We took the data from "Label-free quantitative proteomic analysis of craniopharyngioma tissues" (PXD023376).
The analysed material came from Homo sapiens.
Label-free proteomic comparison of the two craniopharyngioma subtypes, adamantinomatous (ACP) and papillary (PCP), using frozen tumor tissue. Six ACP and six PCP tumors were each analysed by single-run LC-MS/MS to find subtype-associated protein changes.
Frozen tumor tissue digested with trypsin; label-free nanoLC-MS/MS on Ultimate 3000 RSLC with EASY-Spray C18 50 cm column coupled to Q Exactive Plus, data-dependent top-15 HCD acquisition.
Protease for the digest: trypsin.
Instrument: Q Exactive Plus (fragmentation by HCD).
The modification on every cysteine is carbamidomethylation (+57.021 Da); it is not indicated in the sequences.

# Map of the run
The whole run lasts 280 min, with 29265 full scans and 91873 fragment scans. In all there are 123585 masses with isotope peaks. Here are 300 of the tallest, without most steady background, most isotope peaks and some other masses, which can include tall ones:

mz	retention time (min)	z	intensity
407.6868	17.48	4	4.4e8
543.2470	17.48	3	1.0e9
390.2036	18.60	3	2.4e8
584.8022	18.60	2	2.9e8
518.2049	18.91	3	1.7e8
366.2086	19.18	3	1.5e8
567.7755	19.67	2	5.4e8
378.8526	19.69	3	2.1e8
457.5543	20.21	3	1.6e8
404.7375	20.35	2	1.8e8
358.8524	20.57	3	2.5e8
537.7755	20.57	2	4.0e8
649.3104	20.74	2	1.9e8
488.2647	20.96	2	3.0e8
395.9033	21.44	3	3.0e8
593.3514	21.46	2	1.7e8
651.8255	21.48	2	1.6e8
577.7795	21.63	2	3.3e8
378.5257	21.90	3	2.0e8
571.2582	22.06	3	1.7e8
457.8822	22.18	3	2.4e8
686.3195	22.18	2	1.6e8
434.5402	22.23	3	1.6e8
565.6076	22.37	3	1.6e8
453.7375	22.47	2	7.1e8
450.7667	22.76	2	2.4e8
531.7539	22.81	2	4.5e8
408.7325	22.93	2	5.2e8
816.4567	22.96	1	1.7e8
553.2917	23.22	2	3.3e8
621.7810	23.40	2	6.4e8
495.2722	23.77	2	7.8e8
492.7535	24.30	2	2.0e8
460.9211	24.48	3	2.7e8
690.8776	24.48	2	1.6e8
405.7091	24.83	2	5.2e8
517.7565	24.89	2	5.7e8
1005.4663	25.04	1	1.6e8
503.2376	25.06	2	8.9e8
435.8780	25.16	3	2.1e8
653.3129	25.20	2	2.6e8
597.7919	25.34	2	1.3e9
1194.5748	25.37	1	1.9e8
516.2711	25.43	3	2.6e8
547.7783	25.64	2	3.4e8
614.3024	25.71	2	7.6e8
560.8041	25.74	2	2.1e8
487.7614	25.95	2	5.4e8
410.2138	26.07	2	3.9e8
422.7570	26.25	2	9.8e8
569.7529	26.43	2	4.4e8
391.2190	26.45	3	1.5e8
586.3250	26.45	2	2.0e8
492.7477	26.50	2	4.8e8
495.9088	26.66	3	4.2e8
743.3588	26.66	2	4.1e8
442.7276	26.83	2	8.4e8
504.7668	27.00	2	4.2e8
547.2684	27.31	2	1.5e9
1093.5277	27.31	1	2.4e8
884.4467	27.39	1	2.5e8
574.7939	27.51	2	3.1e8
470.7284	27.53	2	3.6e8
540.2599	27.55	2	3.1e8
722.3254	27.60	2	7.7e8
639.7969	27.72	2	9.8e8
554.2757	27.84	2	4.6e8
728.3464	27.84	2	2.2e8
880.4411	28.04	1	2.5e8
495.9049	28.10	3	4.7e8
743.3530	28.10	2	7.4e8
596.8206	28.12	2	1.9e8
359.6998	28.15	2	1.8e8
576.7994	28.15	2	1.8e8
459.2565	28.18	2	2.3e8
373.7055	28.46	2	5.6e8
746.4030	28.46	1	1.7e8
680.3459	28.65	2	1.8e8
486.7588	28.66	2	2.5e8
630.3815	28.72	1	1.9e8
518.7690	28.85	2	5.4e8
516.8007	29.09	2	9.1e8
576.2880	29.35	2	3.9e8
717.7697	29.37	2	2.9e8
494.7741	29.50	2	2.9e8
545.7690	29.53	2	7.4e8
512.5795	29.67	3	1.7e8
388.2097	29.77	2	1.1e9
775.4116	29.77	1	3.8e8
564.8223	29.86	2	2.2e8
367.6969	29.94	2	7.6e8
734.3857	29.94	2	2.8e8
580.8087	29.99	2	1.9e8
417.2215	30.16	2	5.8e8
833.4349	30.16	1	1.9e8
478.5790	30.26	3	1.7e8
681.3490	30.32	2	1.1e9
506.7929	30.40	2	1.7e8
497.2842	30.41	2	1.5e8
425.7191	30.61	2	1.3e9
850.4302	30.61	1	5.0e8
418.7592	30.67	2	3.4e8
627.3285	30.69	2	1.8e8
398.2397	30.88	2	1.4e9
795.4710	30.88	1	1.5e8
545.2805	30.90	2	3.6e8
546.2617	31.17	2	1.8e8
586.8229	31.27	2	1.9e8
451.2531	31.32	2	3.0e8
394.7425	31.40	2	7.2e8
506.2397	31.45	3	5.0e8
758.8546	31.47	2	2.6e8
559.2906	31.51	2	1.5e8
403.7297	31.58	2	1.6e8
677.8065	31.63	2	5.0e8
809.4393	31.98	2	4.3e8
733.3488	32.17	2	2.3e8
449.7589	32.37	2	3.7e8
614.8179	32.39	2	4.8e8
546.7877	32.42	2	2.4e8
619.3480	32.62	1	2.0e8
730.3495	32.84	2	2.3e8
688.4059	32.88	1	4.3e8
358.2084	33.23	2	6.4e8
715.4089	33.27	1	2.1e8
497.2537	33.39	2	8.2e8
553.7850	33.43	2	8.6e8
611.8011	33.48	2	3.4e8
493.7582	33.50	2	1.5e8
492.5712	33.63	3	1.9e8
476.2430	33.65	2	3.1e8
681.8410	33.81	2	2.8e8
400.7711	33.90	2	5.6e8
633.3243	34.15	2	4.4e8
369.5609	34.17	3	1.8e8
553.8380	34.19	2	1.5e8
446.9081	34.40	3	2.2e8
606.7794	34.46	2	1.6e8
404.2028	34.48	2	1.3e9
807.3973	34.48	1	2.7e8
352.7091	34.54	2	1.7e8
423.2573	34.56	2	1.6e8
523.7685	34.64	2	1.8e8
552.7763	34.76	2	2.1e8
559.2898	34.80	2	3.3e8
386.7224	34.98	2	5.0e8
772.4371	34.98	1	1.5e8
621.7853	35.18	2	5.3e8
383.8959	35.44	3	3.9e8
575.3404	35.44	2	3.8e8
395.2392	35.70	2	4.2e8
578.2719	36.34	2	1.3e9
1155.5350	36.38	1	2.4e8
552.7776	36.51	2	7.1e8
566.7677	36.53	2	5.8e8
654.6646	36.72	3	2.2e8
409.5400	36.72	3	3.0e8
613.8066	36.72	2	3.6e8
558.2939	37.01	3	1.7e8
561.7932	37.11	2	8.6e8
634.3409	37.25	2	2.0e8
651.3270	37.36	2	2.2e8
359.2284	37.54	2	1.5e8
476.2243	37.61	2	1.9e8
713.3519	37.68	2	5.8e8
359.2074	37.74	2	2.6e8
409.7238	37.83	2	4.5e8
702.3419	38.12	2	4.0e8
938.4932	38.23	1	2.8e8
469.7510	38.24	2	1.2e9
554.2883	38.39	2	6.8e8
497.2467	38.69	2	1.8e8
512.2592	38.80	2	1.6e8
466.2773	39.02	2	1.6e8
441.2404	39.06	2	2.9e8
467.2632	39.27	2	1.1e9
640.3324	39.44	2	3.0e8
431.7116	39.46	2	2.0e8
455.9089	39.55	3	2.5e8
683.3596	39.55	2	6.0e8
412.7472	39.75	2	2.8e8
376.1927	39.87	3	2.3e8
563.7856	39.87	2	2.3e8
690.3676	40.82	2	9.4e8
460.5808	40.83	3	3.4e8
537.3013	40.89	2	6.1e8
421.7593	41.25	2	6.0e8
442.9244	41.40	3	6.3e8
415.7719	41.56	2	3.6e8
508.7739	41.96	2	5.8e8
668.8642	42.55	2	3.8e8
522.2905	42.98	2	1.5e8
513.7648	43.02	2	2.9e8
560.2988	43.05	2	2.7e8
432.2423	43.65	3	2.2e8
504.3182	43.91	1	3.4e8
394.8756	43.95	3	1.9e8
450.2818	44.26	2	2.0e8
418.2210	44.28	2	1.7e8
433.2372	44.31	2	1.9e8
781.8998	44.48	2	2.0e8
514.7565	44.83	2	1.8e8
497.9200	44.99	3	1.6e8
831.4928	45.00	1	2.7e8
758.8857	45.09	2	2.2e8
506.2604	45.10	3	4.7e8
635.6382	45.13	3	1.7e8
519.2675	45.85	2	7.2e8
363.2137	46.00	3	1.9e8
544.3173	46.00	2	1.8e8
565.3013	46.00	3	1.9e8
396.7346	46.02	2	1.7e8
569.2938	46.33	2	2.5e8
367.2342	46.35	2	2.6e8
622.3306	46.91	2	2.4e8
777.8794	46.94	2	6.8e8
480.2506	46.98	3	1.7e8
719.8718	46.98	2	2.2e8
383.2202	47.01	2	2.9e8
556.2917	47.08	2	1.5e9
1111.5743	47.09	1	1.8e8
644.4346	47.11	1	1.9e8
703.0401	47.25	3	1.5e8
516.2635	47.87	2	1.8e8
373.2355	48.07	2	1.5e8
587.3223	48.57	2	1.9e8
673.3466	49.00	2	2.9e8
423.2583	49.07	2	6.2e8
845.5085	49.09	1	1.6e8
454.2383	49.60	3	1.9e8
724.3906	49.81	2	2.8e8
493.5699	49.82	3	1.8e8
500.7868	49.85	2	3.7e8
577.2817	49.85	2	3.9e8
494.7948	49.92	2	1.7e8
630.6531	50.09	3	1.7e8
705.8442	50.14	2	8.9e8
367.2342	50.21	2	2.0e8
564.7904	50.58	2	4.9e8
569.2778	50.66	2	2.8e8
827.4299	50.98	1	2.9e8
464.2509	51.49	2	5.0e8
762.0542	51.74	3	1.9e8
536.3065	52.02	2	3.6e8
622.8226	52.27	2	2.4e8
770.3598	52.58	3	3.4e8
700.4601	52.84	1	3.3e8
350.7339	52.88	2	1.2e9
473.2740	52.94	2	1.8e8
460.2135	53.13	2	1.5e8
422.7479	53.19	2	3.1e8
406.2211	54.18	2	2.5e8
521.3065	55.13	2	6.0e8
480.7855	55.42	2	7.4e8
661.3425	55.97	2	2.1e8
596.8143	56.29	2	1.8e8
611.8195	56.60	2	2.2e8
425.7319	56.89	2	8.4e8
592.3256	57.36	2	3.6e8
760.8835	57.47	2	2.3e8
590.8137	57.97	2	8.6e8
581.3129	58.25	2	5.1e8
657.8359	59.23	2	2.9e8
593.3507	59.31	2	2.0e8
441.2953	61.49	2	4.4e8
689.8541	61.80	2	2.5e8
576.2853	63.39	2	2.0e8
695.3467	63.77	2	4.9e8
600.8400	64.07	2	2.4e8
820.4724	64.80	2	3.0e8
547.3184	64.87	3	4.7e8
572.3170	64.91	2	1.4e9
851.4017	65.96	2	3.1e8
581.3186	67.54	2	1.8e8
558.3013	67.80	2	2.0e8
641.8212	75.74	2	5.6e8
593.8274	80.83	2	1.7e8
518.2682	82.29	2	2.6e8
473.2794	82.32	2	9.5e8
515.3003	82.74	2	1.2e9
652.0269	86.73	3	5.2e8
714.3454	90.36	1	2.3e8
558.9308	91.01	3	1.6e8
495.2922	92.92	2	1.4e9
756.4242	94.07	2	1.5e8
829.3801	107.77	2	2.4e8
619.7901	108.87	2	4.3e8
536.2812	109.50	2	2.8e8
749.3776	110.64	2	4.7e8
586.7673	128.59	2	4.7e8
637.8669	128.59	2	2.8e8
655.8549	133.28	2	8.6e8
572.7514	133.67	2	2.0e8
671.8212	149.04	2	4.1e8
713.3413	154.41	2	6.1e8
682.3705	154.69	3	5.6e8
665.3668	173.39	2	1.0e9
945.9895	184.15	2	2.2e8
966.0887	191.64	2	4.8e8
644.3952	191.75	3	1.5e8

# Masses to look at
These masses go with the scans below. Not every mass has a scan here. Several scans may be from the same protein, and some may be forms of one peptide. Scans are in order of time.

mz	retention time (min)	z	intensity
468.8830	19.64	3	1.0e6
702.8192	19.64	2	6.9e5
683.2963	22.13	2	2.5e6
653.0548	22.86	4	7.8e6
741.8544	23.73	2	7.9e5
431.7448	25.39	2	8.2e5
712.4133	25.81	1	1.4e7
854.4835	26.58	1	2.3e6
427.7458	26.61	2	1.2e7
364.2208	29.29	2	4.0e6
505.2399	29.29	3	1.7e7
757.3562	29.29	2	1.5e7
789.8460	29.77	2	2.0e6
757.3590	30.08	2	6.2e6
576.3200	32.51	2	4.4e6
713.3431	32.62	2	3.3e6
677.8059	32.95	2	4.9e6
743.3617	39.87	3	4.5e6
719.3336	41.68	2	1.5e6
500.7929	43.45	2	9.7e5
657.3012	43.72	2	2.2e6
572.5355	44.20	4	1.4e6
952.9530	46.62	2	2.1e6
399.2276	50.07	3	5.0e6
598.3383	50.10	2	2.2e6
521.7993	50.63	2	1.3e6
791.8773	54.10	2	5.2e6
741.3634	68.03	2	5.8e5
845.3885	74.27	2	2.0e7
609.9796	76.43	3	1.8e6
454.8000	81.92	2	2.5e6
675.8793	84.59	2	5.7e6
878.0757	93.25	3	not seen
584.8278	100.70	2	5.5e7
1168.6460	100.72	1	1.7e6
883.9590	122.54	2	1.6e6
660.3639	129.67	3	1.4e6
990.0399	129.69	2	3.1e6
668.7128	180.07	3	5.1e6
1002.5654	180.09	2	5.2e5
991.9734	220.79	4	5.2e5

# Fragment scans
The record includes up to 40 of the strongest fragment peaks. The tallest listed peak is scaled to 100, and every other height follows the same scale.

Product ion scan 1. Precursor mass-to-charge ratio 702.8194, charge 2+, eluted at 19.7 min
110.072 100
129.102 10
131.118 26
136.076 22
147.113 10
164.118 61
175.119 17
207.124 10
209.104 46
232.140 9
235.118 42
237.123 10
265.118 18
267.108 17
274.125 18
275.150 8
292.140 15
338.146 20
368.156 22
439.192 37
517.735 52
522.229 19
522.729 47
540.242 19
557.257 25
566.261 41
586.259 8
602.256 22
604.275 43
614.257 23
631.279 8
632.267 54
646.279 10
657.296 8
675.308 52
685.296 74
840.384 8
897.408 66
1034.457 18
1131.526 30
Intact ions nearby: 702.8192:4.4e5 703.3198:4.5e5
Peptide: LCPHGSGYTAEGR, probability 99%
Peak assignments:
175.12 y1
232.14 y2
840.38 y8
897.41 y9
1034.46 y10
517.74 y10^2+
1131.53 y11
566.26 y11^2+
646.28 y12^2+
274.13 b2
522.73 b10^2+
557.26 y11-H2O^2+
207.12 PH-CO internal
235.12 PH internal
237.12 YT-CO internal
265.12 YT internal
292.14 PHG internal
110.07 imm(H)
136.08 imm(Y)

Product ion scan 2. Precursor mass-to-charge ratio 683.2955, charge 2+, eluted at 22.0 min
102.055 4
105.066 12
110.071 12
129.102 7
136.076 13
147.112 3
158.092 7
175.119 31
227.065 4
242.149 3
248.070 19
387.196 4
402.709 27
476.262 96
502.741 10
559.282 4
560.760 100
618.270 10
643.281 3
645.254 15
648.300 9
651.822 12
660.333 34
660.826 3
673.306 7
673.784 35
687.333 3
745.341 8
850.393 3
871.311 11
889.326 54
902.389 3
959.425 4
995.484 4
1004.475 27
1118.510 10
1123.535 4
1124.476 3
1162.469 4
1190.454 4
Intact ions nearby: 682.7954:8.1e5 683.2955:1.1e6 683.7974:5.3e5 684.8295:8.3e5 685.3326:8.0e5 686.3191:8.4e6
Peptide: SCNPGYQATPDR, probability 98%
Peak assignments:
175.12 y1
387.20 y3
559.28 y5
687.33 y6
850.39 y7
1004.48 y9
502.74 y9^2+
1118.51 y10
248.07 b2
158.09 y1-NH3
136.08 imm(Y)

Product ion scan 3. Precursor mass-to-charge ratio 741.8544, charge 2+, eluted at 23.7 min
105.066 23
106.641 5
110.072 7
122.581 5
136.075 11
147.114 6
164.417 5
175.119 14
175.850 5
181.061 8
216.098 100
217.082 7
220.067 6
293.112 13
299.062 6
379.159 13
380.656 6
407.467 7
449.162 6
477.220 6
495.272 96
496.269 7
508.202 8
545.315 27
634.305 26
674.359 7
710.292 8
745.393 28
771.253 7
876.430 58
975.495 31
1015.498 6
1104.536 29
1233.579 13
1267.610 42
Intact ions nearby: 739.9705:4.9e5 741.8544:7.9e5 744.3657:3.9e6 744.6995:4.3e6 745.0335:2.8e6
Peptide: SQYEVMAEQNRK, probability 99%
Peak assignments:
147.11 y1
545.32 y4
674.36 y5
745.39 y6
876.43 y7
975.50 y8
1104.54 y9
1267.61 y10
634.31 y10^2+
216.10 b2
379.16 b3
508.20 b4
293.11 YE internal
136.08 imm(Y)

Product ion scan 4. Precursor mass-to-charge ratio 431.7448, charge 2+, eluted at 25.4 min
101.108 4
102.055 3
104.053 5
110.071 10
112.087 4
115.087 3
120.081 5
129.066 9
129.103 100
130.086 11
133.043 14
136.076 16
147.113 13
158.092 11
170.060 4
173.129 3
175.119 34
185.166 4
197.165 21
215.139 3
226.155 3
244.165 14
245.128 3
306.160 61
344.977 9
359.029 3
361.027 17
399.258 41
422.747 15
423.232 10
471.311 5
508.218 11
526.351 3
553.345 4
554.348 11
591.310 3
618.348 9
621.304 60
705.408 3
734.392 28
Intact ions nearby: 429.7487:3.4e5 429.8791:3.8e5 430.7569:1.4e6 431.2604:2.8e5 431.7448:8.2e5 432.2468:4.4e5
Peptide: KILSDMR, probability 99%
Peak assignments:
175.12 y1
306.16 y2
508.22 y4
621.30 y5
734.39 y6
158.09 y1-NH3
101.11 a1
423.23 parent-NH3^2+
104.05 imm(M)
112.09 imm(R-NH3)

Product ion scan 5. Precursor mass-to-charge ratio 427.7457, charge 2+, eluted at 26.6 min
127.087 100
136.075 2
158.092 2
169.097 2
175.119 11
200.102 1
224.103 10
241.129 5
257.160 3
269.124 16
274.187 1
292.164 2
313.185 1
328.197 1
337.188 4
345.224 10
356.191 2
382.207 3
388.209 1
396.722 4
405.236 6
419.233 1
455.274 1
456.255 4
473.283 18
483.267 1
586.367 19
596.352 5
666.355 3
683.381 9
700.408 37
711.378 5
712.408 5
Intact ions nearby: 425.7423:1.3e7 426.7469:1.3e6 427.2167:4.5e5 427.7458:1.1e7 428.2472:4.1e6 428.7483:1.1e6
Peptide: GPQVIAGGR, probability 90%
Peak assignments:
175.12 y1
473.28 y5
700.41 y7
382.21 b4
158.09 y1-NH3
456.26 y5-NH3
683.38 y7-NH3
127.09 a2
419.23 parent-NH3^2+

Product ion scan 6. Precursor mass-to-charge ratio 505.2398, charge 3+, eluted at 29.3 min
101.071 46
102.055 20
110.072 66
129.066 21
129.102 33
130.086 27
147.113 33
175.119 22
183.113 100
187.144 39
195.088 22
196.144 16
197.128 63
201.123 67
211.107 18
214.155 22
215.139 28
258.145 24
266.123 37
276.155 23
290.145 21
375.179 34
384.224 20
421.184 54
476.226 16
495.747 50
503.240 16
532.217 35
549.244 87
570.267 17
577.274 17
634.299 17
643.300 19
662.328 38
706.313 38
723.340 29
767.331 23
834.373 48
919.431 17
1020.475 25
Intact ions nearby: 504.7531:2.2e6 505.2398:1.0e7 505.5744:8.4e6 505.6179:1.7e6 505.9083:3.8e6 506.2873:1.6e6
Peptide: EVAGHTEQLQMS[Formyl]R, probability 90%
Peak assignments:
175.12 y1
290.15 y2
421.18 y3
549.24 y4
662.33 y5
919.43 y7
1020.48 y8
643.30 y11^2+
532.22 y4-NH3
266.12 y4-H2O^2+
570.27 y9-H2O^2+
634.30 y11-H2O^2+
211.11 b2-H2O
476.23 b5-H2O
577.27 b6-H2O
706.31 b7-H2O
834.37 b8-H2O
102.06 a1
201.12 a2
129.07 AG internal
195.09 GH internal
101.07 imm(Q)
110.07 imm(H)

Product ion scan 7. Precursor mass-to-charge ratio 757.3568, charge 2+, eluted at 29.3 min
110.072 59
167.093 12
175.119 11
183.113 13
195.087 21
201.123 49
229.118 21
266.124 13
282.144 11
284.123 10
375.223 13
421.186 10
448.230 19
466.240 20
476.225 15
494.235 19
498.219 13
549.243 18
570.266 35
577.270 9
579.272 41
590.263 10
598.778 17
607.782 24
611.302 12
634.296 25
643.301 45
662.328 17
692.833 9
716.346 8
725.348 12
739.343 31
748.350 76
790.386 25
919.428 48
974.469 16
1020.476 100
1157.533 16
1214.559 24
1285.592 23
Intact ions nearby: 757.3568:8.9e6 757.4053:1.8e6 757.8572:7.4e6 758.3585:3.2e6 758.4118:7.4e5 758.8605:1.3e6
Same neutral mass as scan 6, at another charge and at about the same time. Shared peaks include that scan's y1, y3, y4, y5, y7, y8 and y11^2+.
Peptide: EVAGHTEQLQMS[Formyl]R, probability 90%
Peak assignments:
175.12 y1
421.19 y3
549.24 y4
662.33 y5
790.39 y6
919.43 y7
1020.48 y8
1157.53 y9
579.27 y9^2+
1214.56 y10
607.78 y10^2+
1285.59 y11
643.30 y11^2+
692.83 y12^2+
229.12 b2
494.24 b5
570.27 y9-H2O^2+
598.78 y10-H2O^2+
634.30 y11-H2O^2+
282.14 b3-H2O
476.23 b5-H2O
577.27 b6-H2O
201.12 a2
466.24 a5
748.35 parent-H2O^2+
167.09 GH-CO internal
195.09 GH internal
266.12 AGH internal
110.07 imm(H)

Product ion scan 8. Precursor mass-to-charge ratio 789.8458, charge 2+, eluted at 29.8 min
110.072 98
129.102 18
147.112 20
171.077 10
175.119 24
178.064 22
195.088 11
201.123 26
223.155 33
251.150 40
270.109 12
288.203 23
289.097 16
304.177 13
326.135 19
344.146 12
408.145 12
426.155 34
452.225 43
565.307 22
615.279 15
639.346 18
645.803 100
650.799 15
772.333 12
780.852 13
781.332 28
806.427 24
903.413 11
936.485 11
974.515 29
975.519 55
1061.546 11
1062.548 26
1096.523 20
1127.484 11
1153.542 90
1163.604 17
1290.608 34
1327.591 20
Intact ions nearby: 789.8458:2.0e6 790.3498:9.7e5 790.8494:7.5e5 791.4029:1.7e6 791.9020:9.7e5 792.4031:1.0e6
Peptide: CQHGCQNQLGGYR isolated at M+1, probability 75%
Peak assignments:
175.12 y1
452.23 y4
565.31 y5
289.10 b2
426.16 b3
408.15 b3-H2O
110.07 imm(H)

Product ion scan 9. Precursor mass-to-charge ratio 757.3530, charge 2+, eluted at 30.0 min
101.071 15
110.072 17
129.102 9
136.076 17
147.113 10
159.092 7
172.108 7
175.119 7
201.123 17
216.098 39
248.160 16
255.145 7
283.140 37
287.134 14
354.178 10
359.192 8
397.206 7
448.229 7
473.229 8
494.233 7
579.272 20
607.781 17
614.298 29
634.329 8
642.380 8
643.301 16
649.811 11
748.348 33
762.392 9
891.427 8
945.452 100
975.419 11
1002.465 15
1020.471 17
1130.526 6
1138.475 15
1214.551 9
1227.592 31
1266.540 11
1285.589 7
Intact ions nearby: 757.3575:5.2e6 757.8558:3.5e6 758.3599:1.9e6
The same neutral mass as scan 6, at another charge. A modification may sit on another residue here, which would move the fragments between the two sites. Recurring here: that scan's y1, y8 and y11^2+.
Peptide: EVAGHT[Formyl]EQLQMSR, probability 90%
Peak assignments:
175.12 y1
634.33 y5
762.39 y6
891.43 y7
1020.47 y8
579.27 y9^2+
1214.55 y10
607.78 y10^2+
1285.59 y11
643.30 y11^2+
494.23 b5
1002.47 y8-H2O
201.12 a2
748.35 parent-H2O^2+
101.07 imm(Q)
110.07 imm(H)

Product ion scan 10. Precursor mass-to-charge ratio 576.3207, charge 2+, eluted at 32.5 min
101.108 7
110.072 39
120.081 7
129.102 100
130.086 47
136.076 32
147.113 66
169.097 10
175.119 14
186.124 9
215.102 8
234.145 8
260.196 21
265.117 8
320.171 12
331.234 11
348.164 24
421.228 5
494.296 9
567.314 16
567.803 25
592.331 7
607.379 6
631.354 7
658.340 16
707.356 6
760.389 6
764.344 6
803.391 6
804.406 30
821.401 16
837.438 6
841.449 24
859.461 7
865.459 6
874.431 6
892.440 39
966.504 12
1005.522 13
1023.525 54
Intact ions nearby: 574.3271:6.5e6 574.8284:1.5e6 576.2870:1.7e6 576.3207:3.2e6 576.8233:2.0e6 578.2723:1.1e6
Peptide: KGTEELYAIK, probability 99%
Peak assignments:
147.11 y1
260.20 y2
331.23 y3
494.30 y4
607.38 y5
865.46 y7
966.50 y8
1023.53 y9
186.12 b2
658.34 b6
821.40 b7
892.44 b8
1005.52 b9
129.10 y1-H2O
130.09 y1-NH3
169.10 b2-NH3
803.39 b7-H2O
874.43 b8-H2O
101.11 a1
567.31 parent-H2O^2+
567.80 parent-NH3^2+
136.08 imm(Y)

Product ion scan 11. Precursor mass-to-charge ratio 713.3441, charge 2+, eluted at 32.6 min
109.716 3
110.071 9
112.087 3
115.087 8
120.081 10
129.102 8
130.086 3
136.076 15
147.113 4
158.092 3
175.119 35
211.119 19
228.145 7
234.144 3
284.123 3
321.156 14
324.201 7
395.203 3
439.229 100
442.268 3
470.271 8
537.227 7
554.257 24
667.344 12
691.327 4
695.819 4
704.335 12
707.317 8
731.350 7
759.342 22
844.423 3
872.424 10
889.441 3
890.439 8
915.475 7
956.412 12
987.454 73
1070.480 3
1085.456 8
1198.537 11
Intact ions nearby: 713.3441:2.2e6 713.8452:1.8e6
Peptide: ARLECEIS[Formyl]TYR, probability 85%
Peak assignments:
175.12 y1
439.23 y3
554.26 y4
667.34 y5
956.41 y7
1085.46 y8
1198.54 y9
228.15 b2
470.27 b4
759.34 b6
872.42 b7
987.45 b8
158.09 y1-NH3
321.16 y2-NH3
537.23 y4-NH3
211.12 b2-NH3
324.20 b3-NH3
1070.48 b9-H2O
731.35 a6
704.34 parent-H2O^2+
112.09 imm(R-NH3)
136.08 imm(Y)

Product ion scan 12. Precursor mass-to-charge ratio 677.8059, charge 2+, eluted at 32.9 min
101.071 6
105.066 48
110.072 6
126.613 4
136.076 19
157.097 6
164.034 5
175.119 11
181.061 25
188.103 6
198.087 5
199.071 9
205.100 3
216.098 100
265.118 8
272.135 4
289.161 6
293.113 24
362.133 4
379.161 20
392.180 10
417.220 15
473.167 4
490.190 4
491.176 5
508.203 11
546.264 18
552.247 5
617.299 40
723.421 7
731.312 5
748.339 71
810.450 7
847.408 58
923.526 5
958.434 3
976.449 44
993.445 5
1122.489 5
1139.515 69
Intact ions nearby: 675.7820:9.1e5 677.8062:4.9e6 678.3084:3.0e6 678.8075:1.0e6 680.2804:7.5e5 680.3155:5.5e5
Relative to scan 3, this peptide measures about 128.10 Da lighter. Recurring here: scan 3's b2, b3 and b4. Moved by the same mass: that scan's y4 to 417.22 (y3 here), y5 to 546.26 (y4 here), y6 to 617.30 (y5 here), y7 to 748.34 (y6 here), y8 to 847.41 (y7 here).
Peptide: SQYEVMAEQNR, probability 99%
Peak assignments:
175.12 y1
289.16 y2
417.22 y3
546.26 y4
617.30 y5
748.34 y6
847.41 y7
976.45 y8
1139.52 y9
216.10 b2
379.16 b3
508.20 b4
272.14 y2-NH3
731.31 y6-NH3
958.43 y8-H2O
1122.49 y9-NH3
198.09 b2-H2O
199.07 b2-NH3
362.13 b3-NH3
490.19 b4-H2O
491.18 b4-NH3
188.10 a2
265.12 YE-CO internal
293.11 YE internal
392.18 YEV internal
101.07 imm(Q)
136.08 imm(Y)

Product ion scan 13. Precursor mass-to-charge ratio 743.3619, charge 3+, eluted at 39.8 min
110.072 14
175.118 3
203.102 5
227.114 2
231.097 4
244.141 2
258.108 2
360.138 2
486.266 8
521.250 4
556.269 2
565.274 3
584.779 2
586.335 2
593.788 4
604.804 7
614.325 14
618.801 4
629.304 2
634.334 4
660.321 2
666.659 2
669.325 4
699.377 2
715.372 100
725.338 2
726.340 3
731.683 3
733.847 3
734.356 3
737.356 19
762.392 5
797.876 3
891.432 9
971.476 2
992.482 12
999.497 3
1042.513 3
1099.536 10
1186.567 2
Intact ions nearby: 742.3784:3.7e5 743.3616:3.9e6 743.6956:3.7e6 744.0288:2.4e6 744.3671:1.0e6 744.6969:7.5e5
Relative to scan 9, this peptide measures about 714.37 Da heavier. Recurring here: that scan's y1, y5, y6 and y7.
Peptide: TEELNREVAGHTEQLQMSR, probability 99%
Peak assignments:
175.12 y1
521.25 y4
634.33 y5
762.39 y6
891.43 y7
992.48 y8
565.27 y9^2+
1186.57 y10
593.79 y10^2+
629.30 y11^2+
999.50 y17^2+
231.10 b2
360.14 b3
971.48 b8
1042.51 b9
1099.54 b10
618.80 b11^2+
669.33 b12^2+
733.85 b13^2+
797.88 b14^2+
244.14 y2-H2O
556.27 y9-H2O^2+
584.78 y10-H2O^2+
734.36 y13-H2O^2+
726.34 b6-NH3
660.32 b12-H2O^2+
725.34 b13-NH3^2+
203.10 a2
737.36 parent-H2O^3+
258.11 EQ internal
110.07 imm(H)

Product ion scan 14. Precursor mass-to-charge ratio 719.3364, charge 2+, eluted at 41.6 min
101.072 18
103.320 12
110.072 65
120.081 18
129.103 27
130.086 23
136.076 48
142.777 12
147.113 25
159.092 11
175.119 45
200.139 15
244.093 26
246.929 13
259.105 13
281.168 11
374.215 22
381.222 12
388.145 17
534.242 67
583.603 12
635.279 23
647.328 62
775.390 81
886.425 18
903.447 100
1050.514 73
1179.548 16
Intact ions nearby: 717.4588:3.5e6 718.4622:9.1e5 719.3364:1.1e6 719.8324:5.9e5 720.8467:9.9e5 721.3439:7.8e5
Peptide: GSNEFQQLCAQR, probability 90%
Peak assignments:
175.12 y1
374.22 y3
534.24 y4
647.33 y5
775.39 y6
903.45 y7
1050.51 y8
1179.55 y9
259.11 b3
388.15 b4
886.43 y7-NH3
244.09 NE internal
101.07 imm(Q)
120.08 imm(F)

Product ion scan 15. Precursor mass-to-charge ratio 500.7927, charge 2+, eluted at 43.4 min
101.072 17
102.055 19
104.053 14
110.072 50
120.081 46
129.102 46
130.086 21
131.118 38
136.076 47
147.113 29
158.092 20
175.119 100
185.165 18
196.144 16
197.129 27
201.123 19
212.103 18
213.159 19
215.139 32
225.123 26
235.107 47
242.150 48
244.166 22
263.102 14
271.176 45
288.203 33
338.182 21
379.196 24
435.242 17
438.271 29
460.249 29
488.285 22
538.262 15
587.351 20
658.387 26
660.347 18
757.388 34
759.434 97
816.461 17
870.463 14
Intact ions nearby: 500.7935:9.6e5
Peptide: LQTAVAELR, probability 99%
Peak assignments:
175.12 y1
288.20 y2
488.29 y4
587.35 y5
658.39 y6
759.43 y7
242.15 b2
158.09 y1-NH3
271.18 y2-NH3
870.46 y8-NH3
435.24 y8-H2O^2+
225.12 b2-NH3
101.07 imm(Q)
102.06 imm(E)

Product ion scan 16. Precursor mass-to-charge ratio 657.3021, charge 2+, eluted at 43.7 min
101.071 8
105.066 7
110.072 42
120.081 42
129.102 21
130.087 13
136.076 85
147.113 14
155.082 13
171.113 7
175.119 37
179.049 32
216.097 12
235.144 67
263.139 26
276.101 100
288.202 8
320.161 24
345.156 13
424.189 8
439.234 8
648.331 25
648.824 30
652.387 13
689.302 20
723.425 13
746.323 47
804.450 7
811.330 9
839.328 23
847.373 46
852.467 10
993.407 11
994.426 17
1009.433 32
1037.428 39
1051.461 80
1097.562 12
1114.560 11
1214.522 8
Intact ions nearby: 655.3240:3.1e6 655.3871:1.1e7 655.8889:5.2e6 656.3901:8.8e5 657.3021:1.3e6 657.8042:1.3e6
Peptide: VYGFTGPQCER, probability 99%
Peak assignments:
175.12 y1
689.30 y5
345.16 y5^2+
746.32 y6
847.37 y7
424.19 y7^2+
1051.46 y9
1214.52 y10
263.14 b2
320.16 b3
993.41 b9-NH3
235.14 a2
155.08 GP internal
101.07 imm(Q)
120.08 imm(F)
136.08 imm(Y)

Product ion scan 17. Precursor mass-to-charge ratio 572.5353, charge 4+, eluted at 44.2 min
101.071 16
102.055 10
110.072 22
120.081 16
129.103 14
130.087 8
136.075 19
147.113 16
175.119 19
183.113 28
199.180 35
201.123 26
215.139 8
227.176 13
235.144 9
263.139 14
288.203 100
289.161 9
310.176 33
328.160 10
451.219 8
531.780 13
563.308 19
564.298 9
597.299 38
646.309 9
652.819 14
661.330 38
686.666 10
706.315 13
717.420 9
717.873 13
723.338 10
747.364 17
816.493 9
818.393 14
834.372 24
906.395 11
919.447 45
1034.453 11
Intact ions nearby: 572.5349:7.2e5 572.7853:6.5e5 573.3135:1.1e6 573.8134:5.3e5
Peptide: EVAGHTEQLQMSRSEVTDLR isolated at M+1, probability 90%
Peak assignments:
175.12 y1
288.20 y2
531.78 y9^2+
597.30 y10^2+
661.33 y11^2+
717.87 y12^2+
686.67 y18^3+
652.82 y11-NH3^2+
706.32 b7-H2O
834.37 b8-H2O
102.06 a1
201.12 a2
101.07 imm(Q)
110.07 imm(H)

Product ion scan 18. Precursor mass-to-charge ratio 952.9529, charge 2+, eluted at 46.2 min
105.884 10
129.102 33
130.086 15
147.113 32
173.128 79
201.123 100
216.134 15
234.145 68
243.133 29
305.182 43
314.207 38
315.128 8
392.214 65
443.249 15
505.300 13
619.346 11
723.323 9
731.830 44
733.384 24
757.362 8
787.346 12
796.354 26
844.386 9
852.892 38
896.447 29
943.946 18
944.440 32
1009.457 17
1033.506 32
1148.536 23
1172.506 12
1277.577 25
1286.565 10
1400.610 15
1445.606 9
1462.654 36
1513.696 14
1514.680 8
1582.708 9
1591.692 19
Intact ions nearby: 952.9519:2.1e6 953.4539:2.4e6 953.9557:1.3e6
Peptide: SLLEGQEDHYNNLSASK, probability 99%
Peak assignments:
147.11 y1
234.15 y2
305.18 y3
392.21 y4
505.30 y5
619.35 y6
733.38 y7
896.45 y8
1033.51 y9
1148.54 y10
1277.58 y11
1462.65 y13
731.83 y13^2+
1591.69 y14
796.35 y14^2+
852.89 y15^2+
201.12 b2
314.21 b3
443.25 b4
1009.46 b9
1286.57 b11
1400.61 b12
1513.70 b13
129.10 y1-H2O
130.09 y1-NH3
216.13 y2-H2O
723.32 y13-NH3^2+
787.35 y14-H2O^2+
844.39 y15-NH3^2+
1582.71 b14-H2O
173.13 a2
943.95 parent-H2O^2+
944.44 parent-NH3^2+
243.13 LE internal
315.13 EGQ internal

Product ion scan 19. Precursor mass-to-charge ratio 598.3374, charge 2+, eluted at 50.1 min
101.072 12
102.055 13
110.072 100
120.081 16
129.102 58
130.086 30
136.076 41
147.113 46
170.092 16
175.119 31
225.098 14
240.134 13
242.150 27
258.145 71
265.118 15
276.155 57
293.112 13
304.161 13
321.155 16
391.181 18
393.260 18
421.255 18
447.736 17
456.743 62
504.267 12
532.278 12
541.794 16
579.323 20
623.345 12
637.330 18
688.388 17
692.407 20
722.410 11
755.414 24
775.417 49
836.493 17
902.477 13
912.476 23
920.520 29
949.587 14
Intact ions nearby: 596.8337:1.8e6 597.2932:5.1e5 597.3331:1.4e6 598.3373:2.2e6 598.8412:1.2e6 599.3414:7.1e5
Peptide: LGIHSALLDEK, probability 99%
Peak assignments:
147.11 y1
276.16 y2
391.18 y3
504.27 y4
688.39 y6
775.42 y7
912.48 y8
456.74 y8^2+
541.79 y10^2+
421.26 b4
579.32 b6
692.41 b7
920.52 b9
129.10 y1-H2O
130.09 y1-NH3
258.15 y2-H2O
447.74 y8-H2O^2+
393.26 a4
225.10 HS internal
102.06 imm(E)
110.07 imm(H)

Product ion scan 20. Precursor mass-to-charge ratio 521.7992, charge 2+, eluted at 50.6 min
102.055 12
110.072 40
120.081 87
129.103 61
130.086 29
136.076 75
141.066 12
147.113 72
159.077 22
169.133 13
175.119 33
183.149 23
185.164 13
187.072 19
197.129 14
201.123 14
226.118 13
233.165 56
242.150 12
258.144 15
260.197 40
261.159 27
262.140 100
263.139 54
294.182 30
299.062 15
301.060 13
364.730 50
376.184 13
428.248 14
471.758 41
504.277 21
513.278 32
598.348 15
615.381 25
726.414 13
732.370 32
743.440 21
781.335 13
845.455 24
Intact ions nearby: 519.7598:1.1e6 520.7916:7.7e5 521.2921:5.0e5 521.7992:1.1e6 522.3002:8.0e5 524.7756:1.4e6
Peptide: GEIQNILQK, probability 99%
Peak assignments:
147.11 y1
615.38 y5
743.44 y6
187.07 b2
129.10 y1-H2O
130.09 y1-NH3
258.14 y2-NH3
598.35 y5-NH3
726.41 y6-NH3
159.08 a2
513.28 parent-NH3^2+
102.06 imm(E)

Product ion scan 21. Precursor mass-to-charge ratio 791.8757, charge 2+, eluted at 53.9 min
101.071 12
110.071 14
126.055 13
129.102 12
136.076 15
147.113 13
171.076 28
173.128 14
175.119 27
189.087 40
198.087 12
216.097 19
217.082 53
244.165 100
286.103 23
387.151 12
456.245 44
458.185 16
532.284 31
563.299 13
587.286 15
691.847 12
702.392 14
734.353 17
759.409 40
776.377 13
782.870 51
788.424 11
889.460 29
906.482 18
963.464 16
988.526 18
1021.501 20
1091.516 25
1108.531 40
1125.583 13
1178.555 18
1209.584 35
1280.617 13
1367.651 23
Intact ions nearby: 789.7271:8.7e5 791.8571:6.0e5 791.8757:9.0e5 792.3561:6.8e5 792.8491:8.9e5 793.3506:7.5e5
Peptide: QSSATSS[Formyl]FGGLGGGSVR, probability 90%
Peak assignments:
175.12 y1
532.28 y6
702.39 y8
759.41 y9
906.48 y10
1021.50 y11
1108.53 y12
1209.58 y13
1280.62 y14
1367.65 y15
216.10 b2
889.46 y10-NH3
1091.52 y12-NH3
198.09 b2-H2O
286.10 b3-NH3
458.19 b5-NH3
101.07 a1
782.87 parent-H2O^2+
171.08 TS-H2O internal
189.09 TS internal

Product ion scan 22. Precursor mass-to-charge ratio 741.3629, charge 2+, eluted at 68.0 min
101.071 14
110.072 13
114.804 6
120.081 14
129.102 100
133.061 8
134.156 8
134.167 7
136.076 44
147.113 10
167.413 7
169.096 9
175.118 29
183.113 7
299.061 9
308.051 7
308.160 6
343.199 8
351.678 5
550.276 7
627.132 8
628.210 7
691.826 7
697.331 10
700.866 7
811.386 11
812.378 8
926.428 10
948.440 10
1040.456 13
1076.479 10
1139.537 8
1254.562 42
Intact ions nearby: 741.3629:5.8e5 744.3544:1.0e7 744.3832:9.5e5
Peptide: VKDVNDNFPMFR, probability 99%
Peak assignments:
175.12 y1
550.28 y4
811.39 y6
926.43 y7
1040.46 y8
1139.54 y9
1254.56 y10
691.83 y11^2+
343.20 b3
120.08 imm(F)

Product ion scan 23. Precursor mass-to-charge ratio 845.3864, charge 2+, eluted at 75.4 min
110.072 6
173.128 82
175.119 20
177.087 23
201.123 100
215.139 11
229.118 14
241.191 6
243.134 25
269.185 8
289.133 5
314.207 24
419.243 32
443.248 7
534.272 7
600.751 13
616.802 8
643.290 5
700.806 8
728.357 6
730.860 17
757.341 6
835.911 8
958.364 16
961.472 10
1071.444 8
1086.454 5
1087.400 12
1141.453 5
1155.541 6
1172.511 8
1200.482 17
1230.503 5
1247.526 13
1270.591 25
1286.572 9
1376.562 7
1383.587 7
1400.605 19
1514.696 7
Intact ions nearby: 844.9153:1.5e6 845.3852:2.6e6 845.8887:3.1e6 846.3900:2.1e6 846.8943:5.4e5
Compared with scan 18, the neutral mass is about 215.13 Da lighter. Recurring here: scan 18's b2, b3, b4, b11 and b12. Moved by the same mass: that scan's y4 to 177.09 (y2 here), y13 to 1247.53 (y11 here), y14 to 1376.56 (y12 here).
Peptide: SLLEGQEDHYNNLSA, probability 99%
Peak assignments:
177.09 y2
1247.53 y11
1376.56 y12
201.12 b2
314.21 b3
443.25 b4
1172.51 b10
1286.57 b11
1400.61 b12
700.81 b12^2+
757.34 b13^2+
1230.50 y11-NH3
1383.59 b12-NH3
173.13 a2
215.14 LE-CO internal
243.13 LE internal
110.07 imm(H)

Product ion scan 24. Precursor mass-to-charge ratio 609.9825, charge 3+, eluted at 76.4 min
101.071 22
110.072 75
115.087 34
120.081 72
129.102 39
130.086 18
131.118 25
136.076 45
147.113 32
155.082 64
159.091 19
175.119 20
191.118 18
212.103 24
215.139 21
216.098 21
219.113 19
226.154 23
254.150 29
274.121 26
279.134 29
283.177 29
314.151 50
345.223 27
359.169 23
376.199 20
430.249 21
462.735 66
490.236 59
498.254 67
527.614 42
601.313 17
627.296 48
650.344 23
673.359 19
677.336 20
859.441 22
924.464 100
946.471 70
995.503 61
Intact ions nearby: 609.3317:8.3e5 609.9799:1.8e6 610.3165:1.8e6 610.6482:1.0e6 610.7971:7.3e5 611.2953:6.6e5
Peptide: FGPGVAFR[Deamidated]APSIHGGSGGR, probability 40%
Peak assignments:
175.12 y1
490.24 y6
627.30 y7
314.15 y7^2+
924.46 y10
462.74 y10^2+
995.50 y11
498.25 y11^2+
359.17 b4
677.34 y14-NH3^2+
155.08 GP internal
191.12 AF-CO internal
212.10 GPG internal
219.11 AF internal
254.15 PGV internal
376.20 AFR[Deamidated] internal
110.07 imm(H)
120.08 imm(F)

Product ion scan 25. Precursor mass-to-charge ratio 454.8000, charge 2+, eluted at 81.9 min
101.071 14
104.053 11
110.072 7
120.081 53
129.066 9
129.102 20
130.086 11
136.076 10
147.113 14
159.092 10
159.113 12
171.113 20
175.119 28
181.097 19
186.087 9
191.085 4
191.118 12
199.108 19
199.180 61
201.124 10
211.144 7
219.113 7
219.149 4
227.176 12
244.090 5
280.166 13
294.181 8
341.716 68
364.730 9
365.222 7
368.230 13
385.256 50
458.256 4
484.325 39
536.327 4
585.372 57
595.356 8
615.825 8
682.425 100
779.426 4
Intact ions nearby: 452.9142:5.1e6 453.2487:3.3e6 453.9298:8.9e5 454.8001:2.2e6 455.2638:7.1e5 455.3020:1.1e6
Peptide: LIPTVPLR, probability 99%
Peak assignments:
175.12 y1
385.26 y3
484.33 y4
585.37 y5
682.43 y6
341.72 y6^2+
227.18 b2
368.23 y3-NH3
199.18 a2
171.11 PT-CO internal
181.10 PT-H2O internal
199.11 PT internal
201.12 TV internal
211.14 IP internal

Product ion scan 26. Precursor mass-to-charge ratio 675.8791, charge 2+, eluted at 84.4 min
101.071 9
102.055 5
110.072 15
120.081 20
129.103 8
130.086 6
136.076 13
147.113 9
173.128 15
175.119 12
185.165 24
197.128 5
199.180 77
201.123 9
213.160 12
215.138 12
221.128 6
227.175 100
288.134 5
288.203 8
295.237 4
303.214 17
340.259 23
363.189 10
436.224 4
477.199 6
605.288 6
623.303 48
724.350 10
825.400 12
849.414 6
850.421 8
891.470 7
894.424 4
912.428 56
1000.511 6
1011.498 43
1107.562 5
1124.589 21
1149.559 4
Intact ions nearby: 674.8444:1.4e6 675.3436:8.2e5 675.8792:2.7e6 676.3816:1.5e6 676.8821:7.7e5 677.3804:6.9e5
Peptide: LLIVSTTPYSEK, probability 99%
Peak assignments:
147.11 y1
363.19 y3
623.30 y5
724.35 y6
825.40 y7
912.43 y8
1011.50 y9
1124.59 y10
227.18 b2
340.26 b3
129.10 y1-H2O
130.09 y1-NH3
605.29 y5-H2O
894.42 y8-H2O
1107.56 y10-NH3
199.18 a2
185.17 IV-CO internal
213.16 IV internal
477.20 PYSE internal
102.06 imm(E)
136.08 imm(Y)

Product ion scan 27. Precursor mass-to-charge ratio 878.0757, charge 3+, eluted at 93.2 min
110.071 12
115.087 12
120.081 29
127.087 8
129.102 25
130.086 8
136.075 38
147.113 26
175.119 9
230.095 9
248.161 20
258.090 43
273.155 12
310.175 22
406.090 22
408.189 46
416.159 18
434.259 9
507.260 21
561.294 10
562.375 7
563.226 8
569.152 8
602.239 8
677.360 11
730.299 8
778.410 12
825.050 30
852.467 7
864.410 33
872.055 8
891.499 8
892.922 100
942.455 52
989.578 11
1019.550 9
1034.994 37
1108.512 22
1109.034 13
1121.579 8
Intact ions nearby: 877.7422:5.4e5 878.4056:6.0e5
Peptide: TGPCFGQVGPEGCQHQLTGLVCTK isolated at M+1, probability 99%
Peak assignments:
147.11 y1
248.16 y2
408.19 y3
507.26 y4
677.36 y6
778.41 y7
891.50 y8
1019.55 y9
864.41 y15^2+
892.92 y16^2+
942.46 y17^2+
1034.99 y19^2+
825.05 y22^3+
416.16 b4
563.23 b5
129.10 y1-H2O
130.09 y1-NH3
602.24 b6-H2O
730.30 b7-H2O
872.06 parent-NH3^3+
230.10 PC-CO internal
258.09 PC internal
110.07 imm(H)
120.08 imm(F)

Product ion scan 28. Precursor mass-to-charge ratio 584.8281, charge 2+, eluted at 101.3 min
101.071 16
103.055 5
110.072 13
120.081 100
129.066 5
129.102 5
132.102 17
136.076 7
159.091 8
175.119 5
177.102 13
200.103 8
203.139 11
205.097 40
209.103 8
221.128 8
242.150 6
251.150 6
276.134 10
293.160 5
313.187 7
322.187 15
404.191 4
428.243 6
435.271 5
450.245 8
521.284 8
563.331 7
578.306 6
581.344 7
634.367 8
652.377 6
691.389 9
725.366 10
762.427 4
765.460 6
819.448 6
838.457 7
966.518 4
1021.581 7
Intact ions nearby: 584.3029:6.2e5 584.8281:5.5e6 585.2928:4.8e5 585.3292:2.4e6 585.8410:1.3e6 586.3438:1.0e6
Peptide: FGAQLAHIQAL, probability 99%
Peak assignments:
132.10 y1
203.14 y2
581.34 y5
652.38 y6
765.46 y7
1021.58 y10
205.10 b2
276.13 b3
404.19 b4
725.37 b7
838.46 b8
966.52 b9
313.19 y3-H2O
177.10 a2
129.07 GA internal
200.10 AQ internal
209.10 AH internal
242.15 QL internal
251.15 HI internal
322.19 LAH internal
435.27 LAHI internal
450.25 QLAH internal
101.07 imm(Q)
110.07 imm(H)
120.08 imm(F)

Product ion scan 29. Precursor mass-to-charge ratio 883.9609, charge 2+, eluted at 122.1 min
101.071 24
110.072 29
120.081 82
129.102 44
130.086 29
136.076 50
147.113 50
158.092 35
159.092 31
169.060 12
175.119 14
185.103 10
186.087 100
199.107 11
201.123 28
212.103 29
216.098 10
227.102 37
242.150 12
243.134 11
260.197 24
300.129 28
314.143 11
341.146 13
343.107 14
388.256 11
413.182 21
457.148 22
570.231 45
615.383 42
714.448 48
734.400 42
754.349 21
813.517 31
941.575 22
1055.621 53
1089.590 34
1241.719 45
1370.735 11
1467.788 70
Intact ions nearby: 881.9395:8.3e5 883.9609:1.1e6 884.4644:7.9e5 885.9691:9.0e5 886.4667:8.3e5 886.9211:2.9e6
Peptide: NANPEWNQVVNLQIK, probability 99%
Peak assignments:
147.11 y1
260.20 y2
388.26 y3
615.38 y5
714.45 y6
813.52 y7
941.58 y8
1055.62 y9
1370.74 y11
1467.79 y12
734.40 y12^2+
186.09 b2
300.13 b3
129.10 y1-H2O
130.09 y1-NH3
169.06 b2-NH3
158.09 a2
199.11 PE-CO internal
212.10 NP internal
227.10 PE internal
242.15 LQ internal
341.15 NPE internal
413.18 PEW internal
754.35 PEWNQV internal
101.07 imm(Q)
159.09 imm(W)

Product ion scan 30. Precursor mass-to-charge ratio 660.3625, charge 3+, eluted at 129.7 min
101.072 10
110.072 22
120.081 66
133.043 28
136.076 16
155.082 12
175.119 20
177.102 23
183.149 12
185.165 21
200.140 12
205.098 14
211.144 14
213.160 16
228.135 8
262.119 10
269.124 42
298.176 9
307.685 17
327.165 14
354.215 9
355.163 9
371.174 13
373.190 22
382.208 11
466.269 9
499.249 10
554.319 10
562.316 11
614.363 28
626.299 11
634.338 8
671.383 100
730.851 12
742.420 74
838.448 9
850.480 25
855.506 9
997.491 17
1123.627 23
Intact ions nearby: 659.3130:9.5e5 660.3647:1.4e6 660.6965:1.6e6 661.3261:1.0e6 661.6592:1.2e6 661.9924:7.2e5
Peptide: VICPISSVPGNLAGPTQLR, probability 90%
Peak assignments:
175.12 y1
614.36 y5
307.69 y5^2+
671.38 y6
742.42 y7
855.51 y8
1123.63 y11
562.32 y11^2+
213.16 b2
373.19 b3
838.45 b8-H2O
185.17 a2
155.08 PG internal
183.15 PI-CO internal
200.14 NL-CO internal
211.14 PI internal
228.14 NL internal
269.12 PGN internal
298.18 PIS internal
327.17 PTQ internal
371.17 ICP internal
382.21 PGNL internal
101.07 imm(Q)
133.04 imm(C(cam))

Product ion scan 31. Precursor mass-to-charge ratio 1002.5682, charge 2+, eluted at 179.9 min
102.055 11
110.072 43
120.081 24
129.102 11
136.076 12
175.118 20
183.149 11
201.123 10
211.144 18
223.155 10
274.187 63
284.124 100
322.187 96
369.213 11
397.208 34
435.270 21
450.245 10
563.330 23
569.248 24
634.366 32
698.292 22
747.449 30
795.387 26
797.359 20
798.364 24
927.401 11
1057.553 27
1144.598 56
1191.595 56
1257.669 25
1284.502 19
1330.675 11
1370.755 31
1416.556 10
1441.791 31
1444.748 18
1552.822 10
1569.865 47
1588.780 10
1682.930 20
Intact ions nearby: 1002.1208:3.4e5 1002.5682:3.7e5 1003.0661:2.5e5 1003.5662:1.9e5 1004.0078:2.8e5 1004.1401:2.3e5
Peptide: LAHIQALISGIEAQLGDVR, probability 99%
Peak assignments:
175.12 y1
274.19 y2
1057.55 y10
1144.60 y11
1257.67 y12
1370.76 y13
1441.79 y14
1569.87 y15
1682.93 y16
322.19 b3
435.27 b4
563.33 b5
634.37 b6
747.45 b7
1552.82 y15-NH3
201.12 IS internal
450.25 AHIQ internal
102.06 imm(E)
110.07 imm(H)

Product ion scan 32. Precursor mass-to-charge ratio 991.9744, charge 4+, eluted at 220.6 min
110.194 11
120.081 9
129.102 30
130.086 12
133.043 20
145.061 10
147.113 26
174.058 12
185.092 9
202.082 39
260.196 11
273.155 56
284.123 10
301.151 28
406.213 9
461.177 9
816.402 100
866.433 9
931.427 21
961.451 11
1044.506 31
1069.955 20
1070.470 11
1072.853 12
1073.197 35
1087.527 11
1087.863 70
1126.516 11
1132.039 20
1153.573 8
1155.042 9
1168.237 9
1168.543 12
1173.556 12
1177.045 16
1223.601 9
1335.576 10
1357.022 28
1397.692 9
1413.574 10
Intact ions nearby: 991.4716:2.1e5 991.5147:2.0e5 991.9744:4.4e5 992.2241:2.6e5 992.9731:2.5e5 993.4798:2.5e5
Peptide: unknown

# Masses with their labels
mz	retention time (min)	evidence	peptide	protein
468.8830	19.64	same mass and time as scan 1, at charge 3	LCPHGSGYTAEGR	FBN3
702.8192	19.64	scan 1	LCPHGSGYTAEGR	FBN3
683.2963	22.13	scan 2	SCNPGYQATPDR	FBN2
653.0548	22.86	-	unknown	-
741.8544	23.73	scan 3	SQYEVMAEQNRK	KRT19 (or a close relative)
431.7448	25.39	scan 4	KILSDMR	KRT19 (or a close relative)
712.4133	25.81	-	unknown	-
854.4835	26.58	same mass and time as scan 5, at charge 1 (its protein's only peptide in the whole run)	GPQVIAGGR	TSPYL5 (rests on one peptide)
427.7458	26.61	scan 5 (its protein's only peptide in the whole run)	GPQVIAGGR	TSPYL5 (rests on one peptide)
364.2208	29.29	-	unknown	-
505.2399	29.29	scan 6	EVAGHTEQLQMS[Formyl]R	KRT19 (or a close relative)
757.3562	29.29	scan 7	EVAGHTEQLQMS[Formyl]R	KRT19 (or a close relative)
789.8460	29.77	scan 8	CQHGCQNQLGGYR isolated at M+1 (uncertain)	FBN3, if the peptide is right
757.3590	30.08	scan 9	EVAGHT[Formyl]EQLQMSR	KRT19 (or a close relative)
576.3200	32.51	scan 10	KGTEELYAIK	PRKCA
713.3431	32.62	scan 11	ARLECEIS[Formyl]TYR	-
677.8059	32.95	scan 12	SQYEVMAEQNR	KRT19 (or a close relative)
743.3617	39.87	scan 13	TEELNREVAGHTEQLQMSR	KRT19 (or a close relative)
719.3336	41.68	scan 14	GSNEFQQLCAQR	FBN3
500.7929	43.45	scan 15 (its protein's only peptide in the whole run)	LQTAVAELR	GAL3ST4 (rests on one peptide)
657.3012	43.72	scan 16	VYGFTGPQCER	FBN2
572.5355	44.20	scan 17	EVAGHTEQLQMSRSEVTDLR isolated at M+1	KRT19 (or a close relative)
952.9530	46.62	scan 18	SLLEGQEDHYNNLSASK	KRT19 (or a close relative)
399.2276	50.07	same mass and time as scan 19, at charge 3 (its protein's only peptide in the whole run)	LGIHSALLDEK	GLRX5 (rests on one peptide)
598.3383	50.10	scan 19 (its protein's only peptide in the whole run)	LGIHSALLDEK	GLRX5 (rests on one peptide)
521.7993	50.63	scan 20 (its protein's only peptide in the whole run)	GEIQNILQK	KLKB1 (rests on one peptide)
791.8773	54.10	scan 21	QSSATSS[Formyl]FGGLGGGSVR	KRT19 (or a close relative)
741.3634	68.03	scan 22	VKDVNDNFPMFR	DSG3
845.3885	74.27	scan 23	SLLEGQEDHYNNLSA	KRT19 (or a close relative)
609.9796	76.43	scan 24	FGPGVAFR[Deamidated]APSIHGGSGGR (only a guess)	KRT19 (or a close relative), if the peptide is right
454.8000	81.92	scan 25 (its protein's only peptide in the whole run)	LIPTVPLR	METTL16 (rests on one peptide)
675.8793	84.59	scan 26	LLIVSTTPYSEK	RUVBL2
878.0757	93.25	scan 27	TGPCFGQVGPEGCQHQLTGLVCTK isolated at M+1	FBN3
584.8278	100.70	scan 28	FGAQLAHIQAL	KRT19 (or a close relative)
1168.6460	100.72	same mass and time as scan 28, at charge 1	FGAQLAHIQAL	KRT19 (or a close relative)
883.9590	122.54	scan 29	NANPEWNQVVNLQIK	MYOF
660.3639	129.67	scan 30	VICPISSVPGNLAGPTQLR	DSG3
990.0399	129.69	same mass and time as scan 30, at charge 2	VICPISSVPGNLAGPTQLR	DSG3
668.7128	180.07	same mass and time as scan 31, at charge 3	LAHIQALISGIEAQLGDVR	KRT19 (or a close relative)
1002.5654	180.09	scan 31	LAHIQALISGIEAQLGDVR	KRT19 (or a close relative)
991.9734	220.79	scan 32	unknown	-

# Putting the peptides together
- Scans 1, 14 and 27: 3 peptides of Fibrillin-3 (FBN3, Q75N90). These scans cover residues 184-207, 338-349 and 2350-2362 of its 2809 residues. Scan 8 may belong here too.
- Scans 2 and 16: 2 peptides of Fibrillin-2 (FBN2, P35556). These scans cover residues 199-209 and 1226-1237 of its 2912 residues.
- Scans 3, 4, 6, 7, 9, 12, 13, 17, 18, 21, 23, 28 and 31: 11 peptides of Keratin, type I cytoskeletal 19 (KRT19, P08727). These scans cover residues 8-24, 247-265, 275-300, 331-353 and 382-398 of its 400 residues. Scan 24 may belong here too.
- Scans 22 and 30: 2 peptides of Desmoglein-3 (DSG3, P32926). These scans cover residues 257-268 and 965-983 of its 999 residues.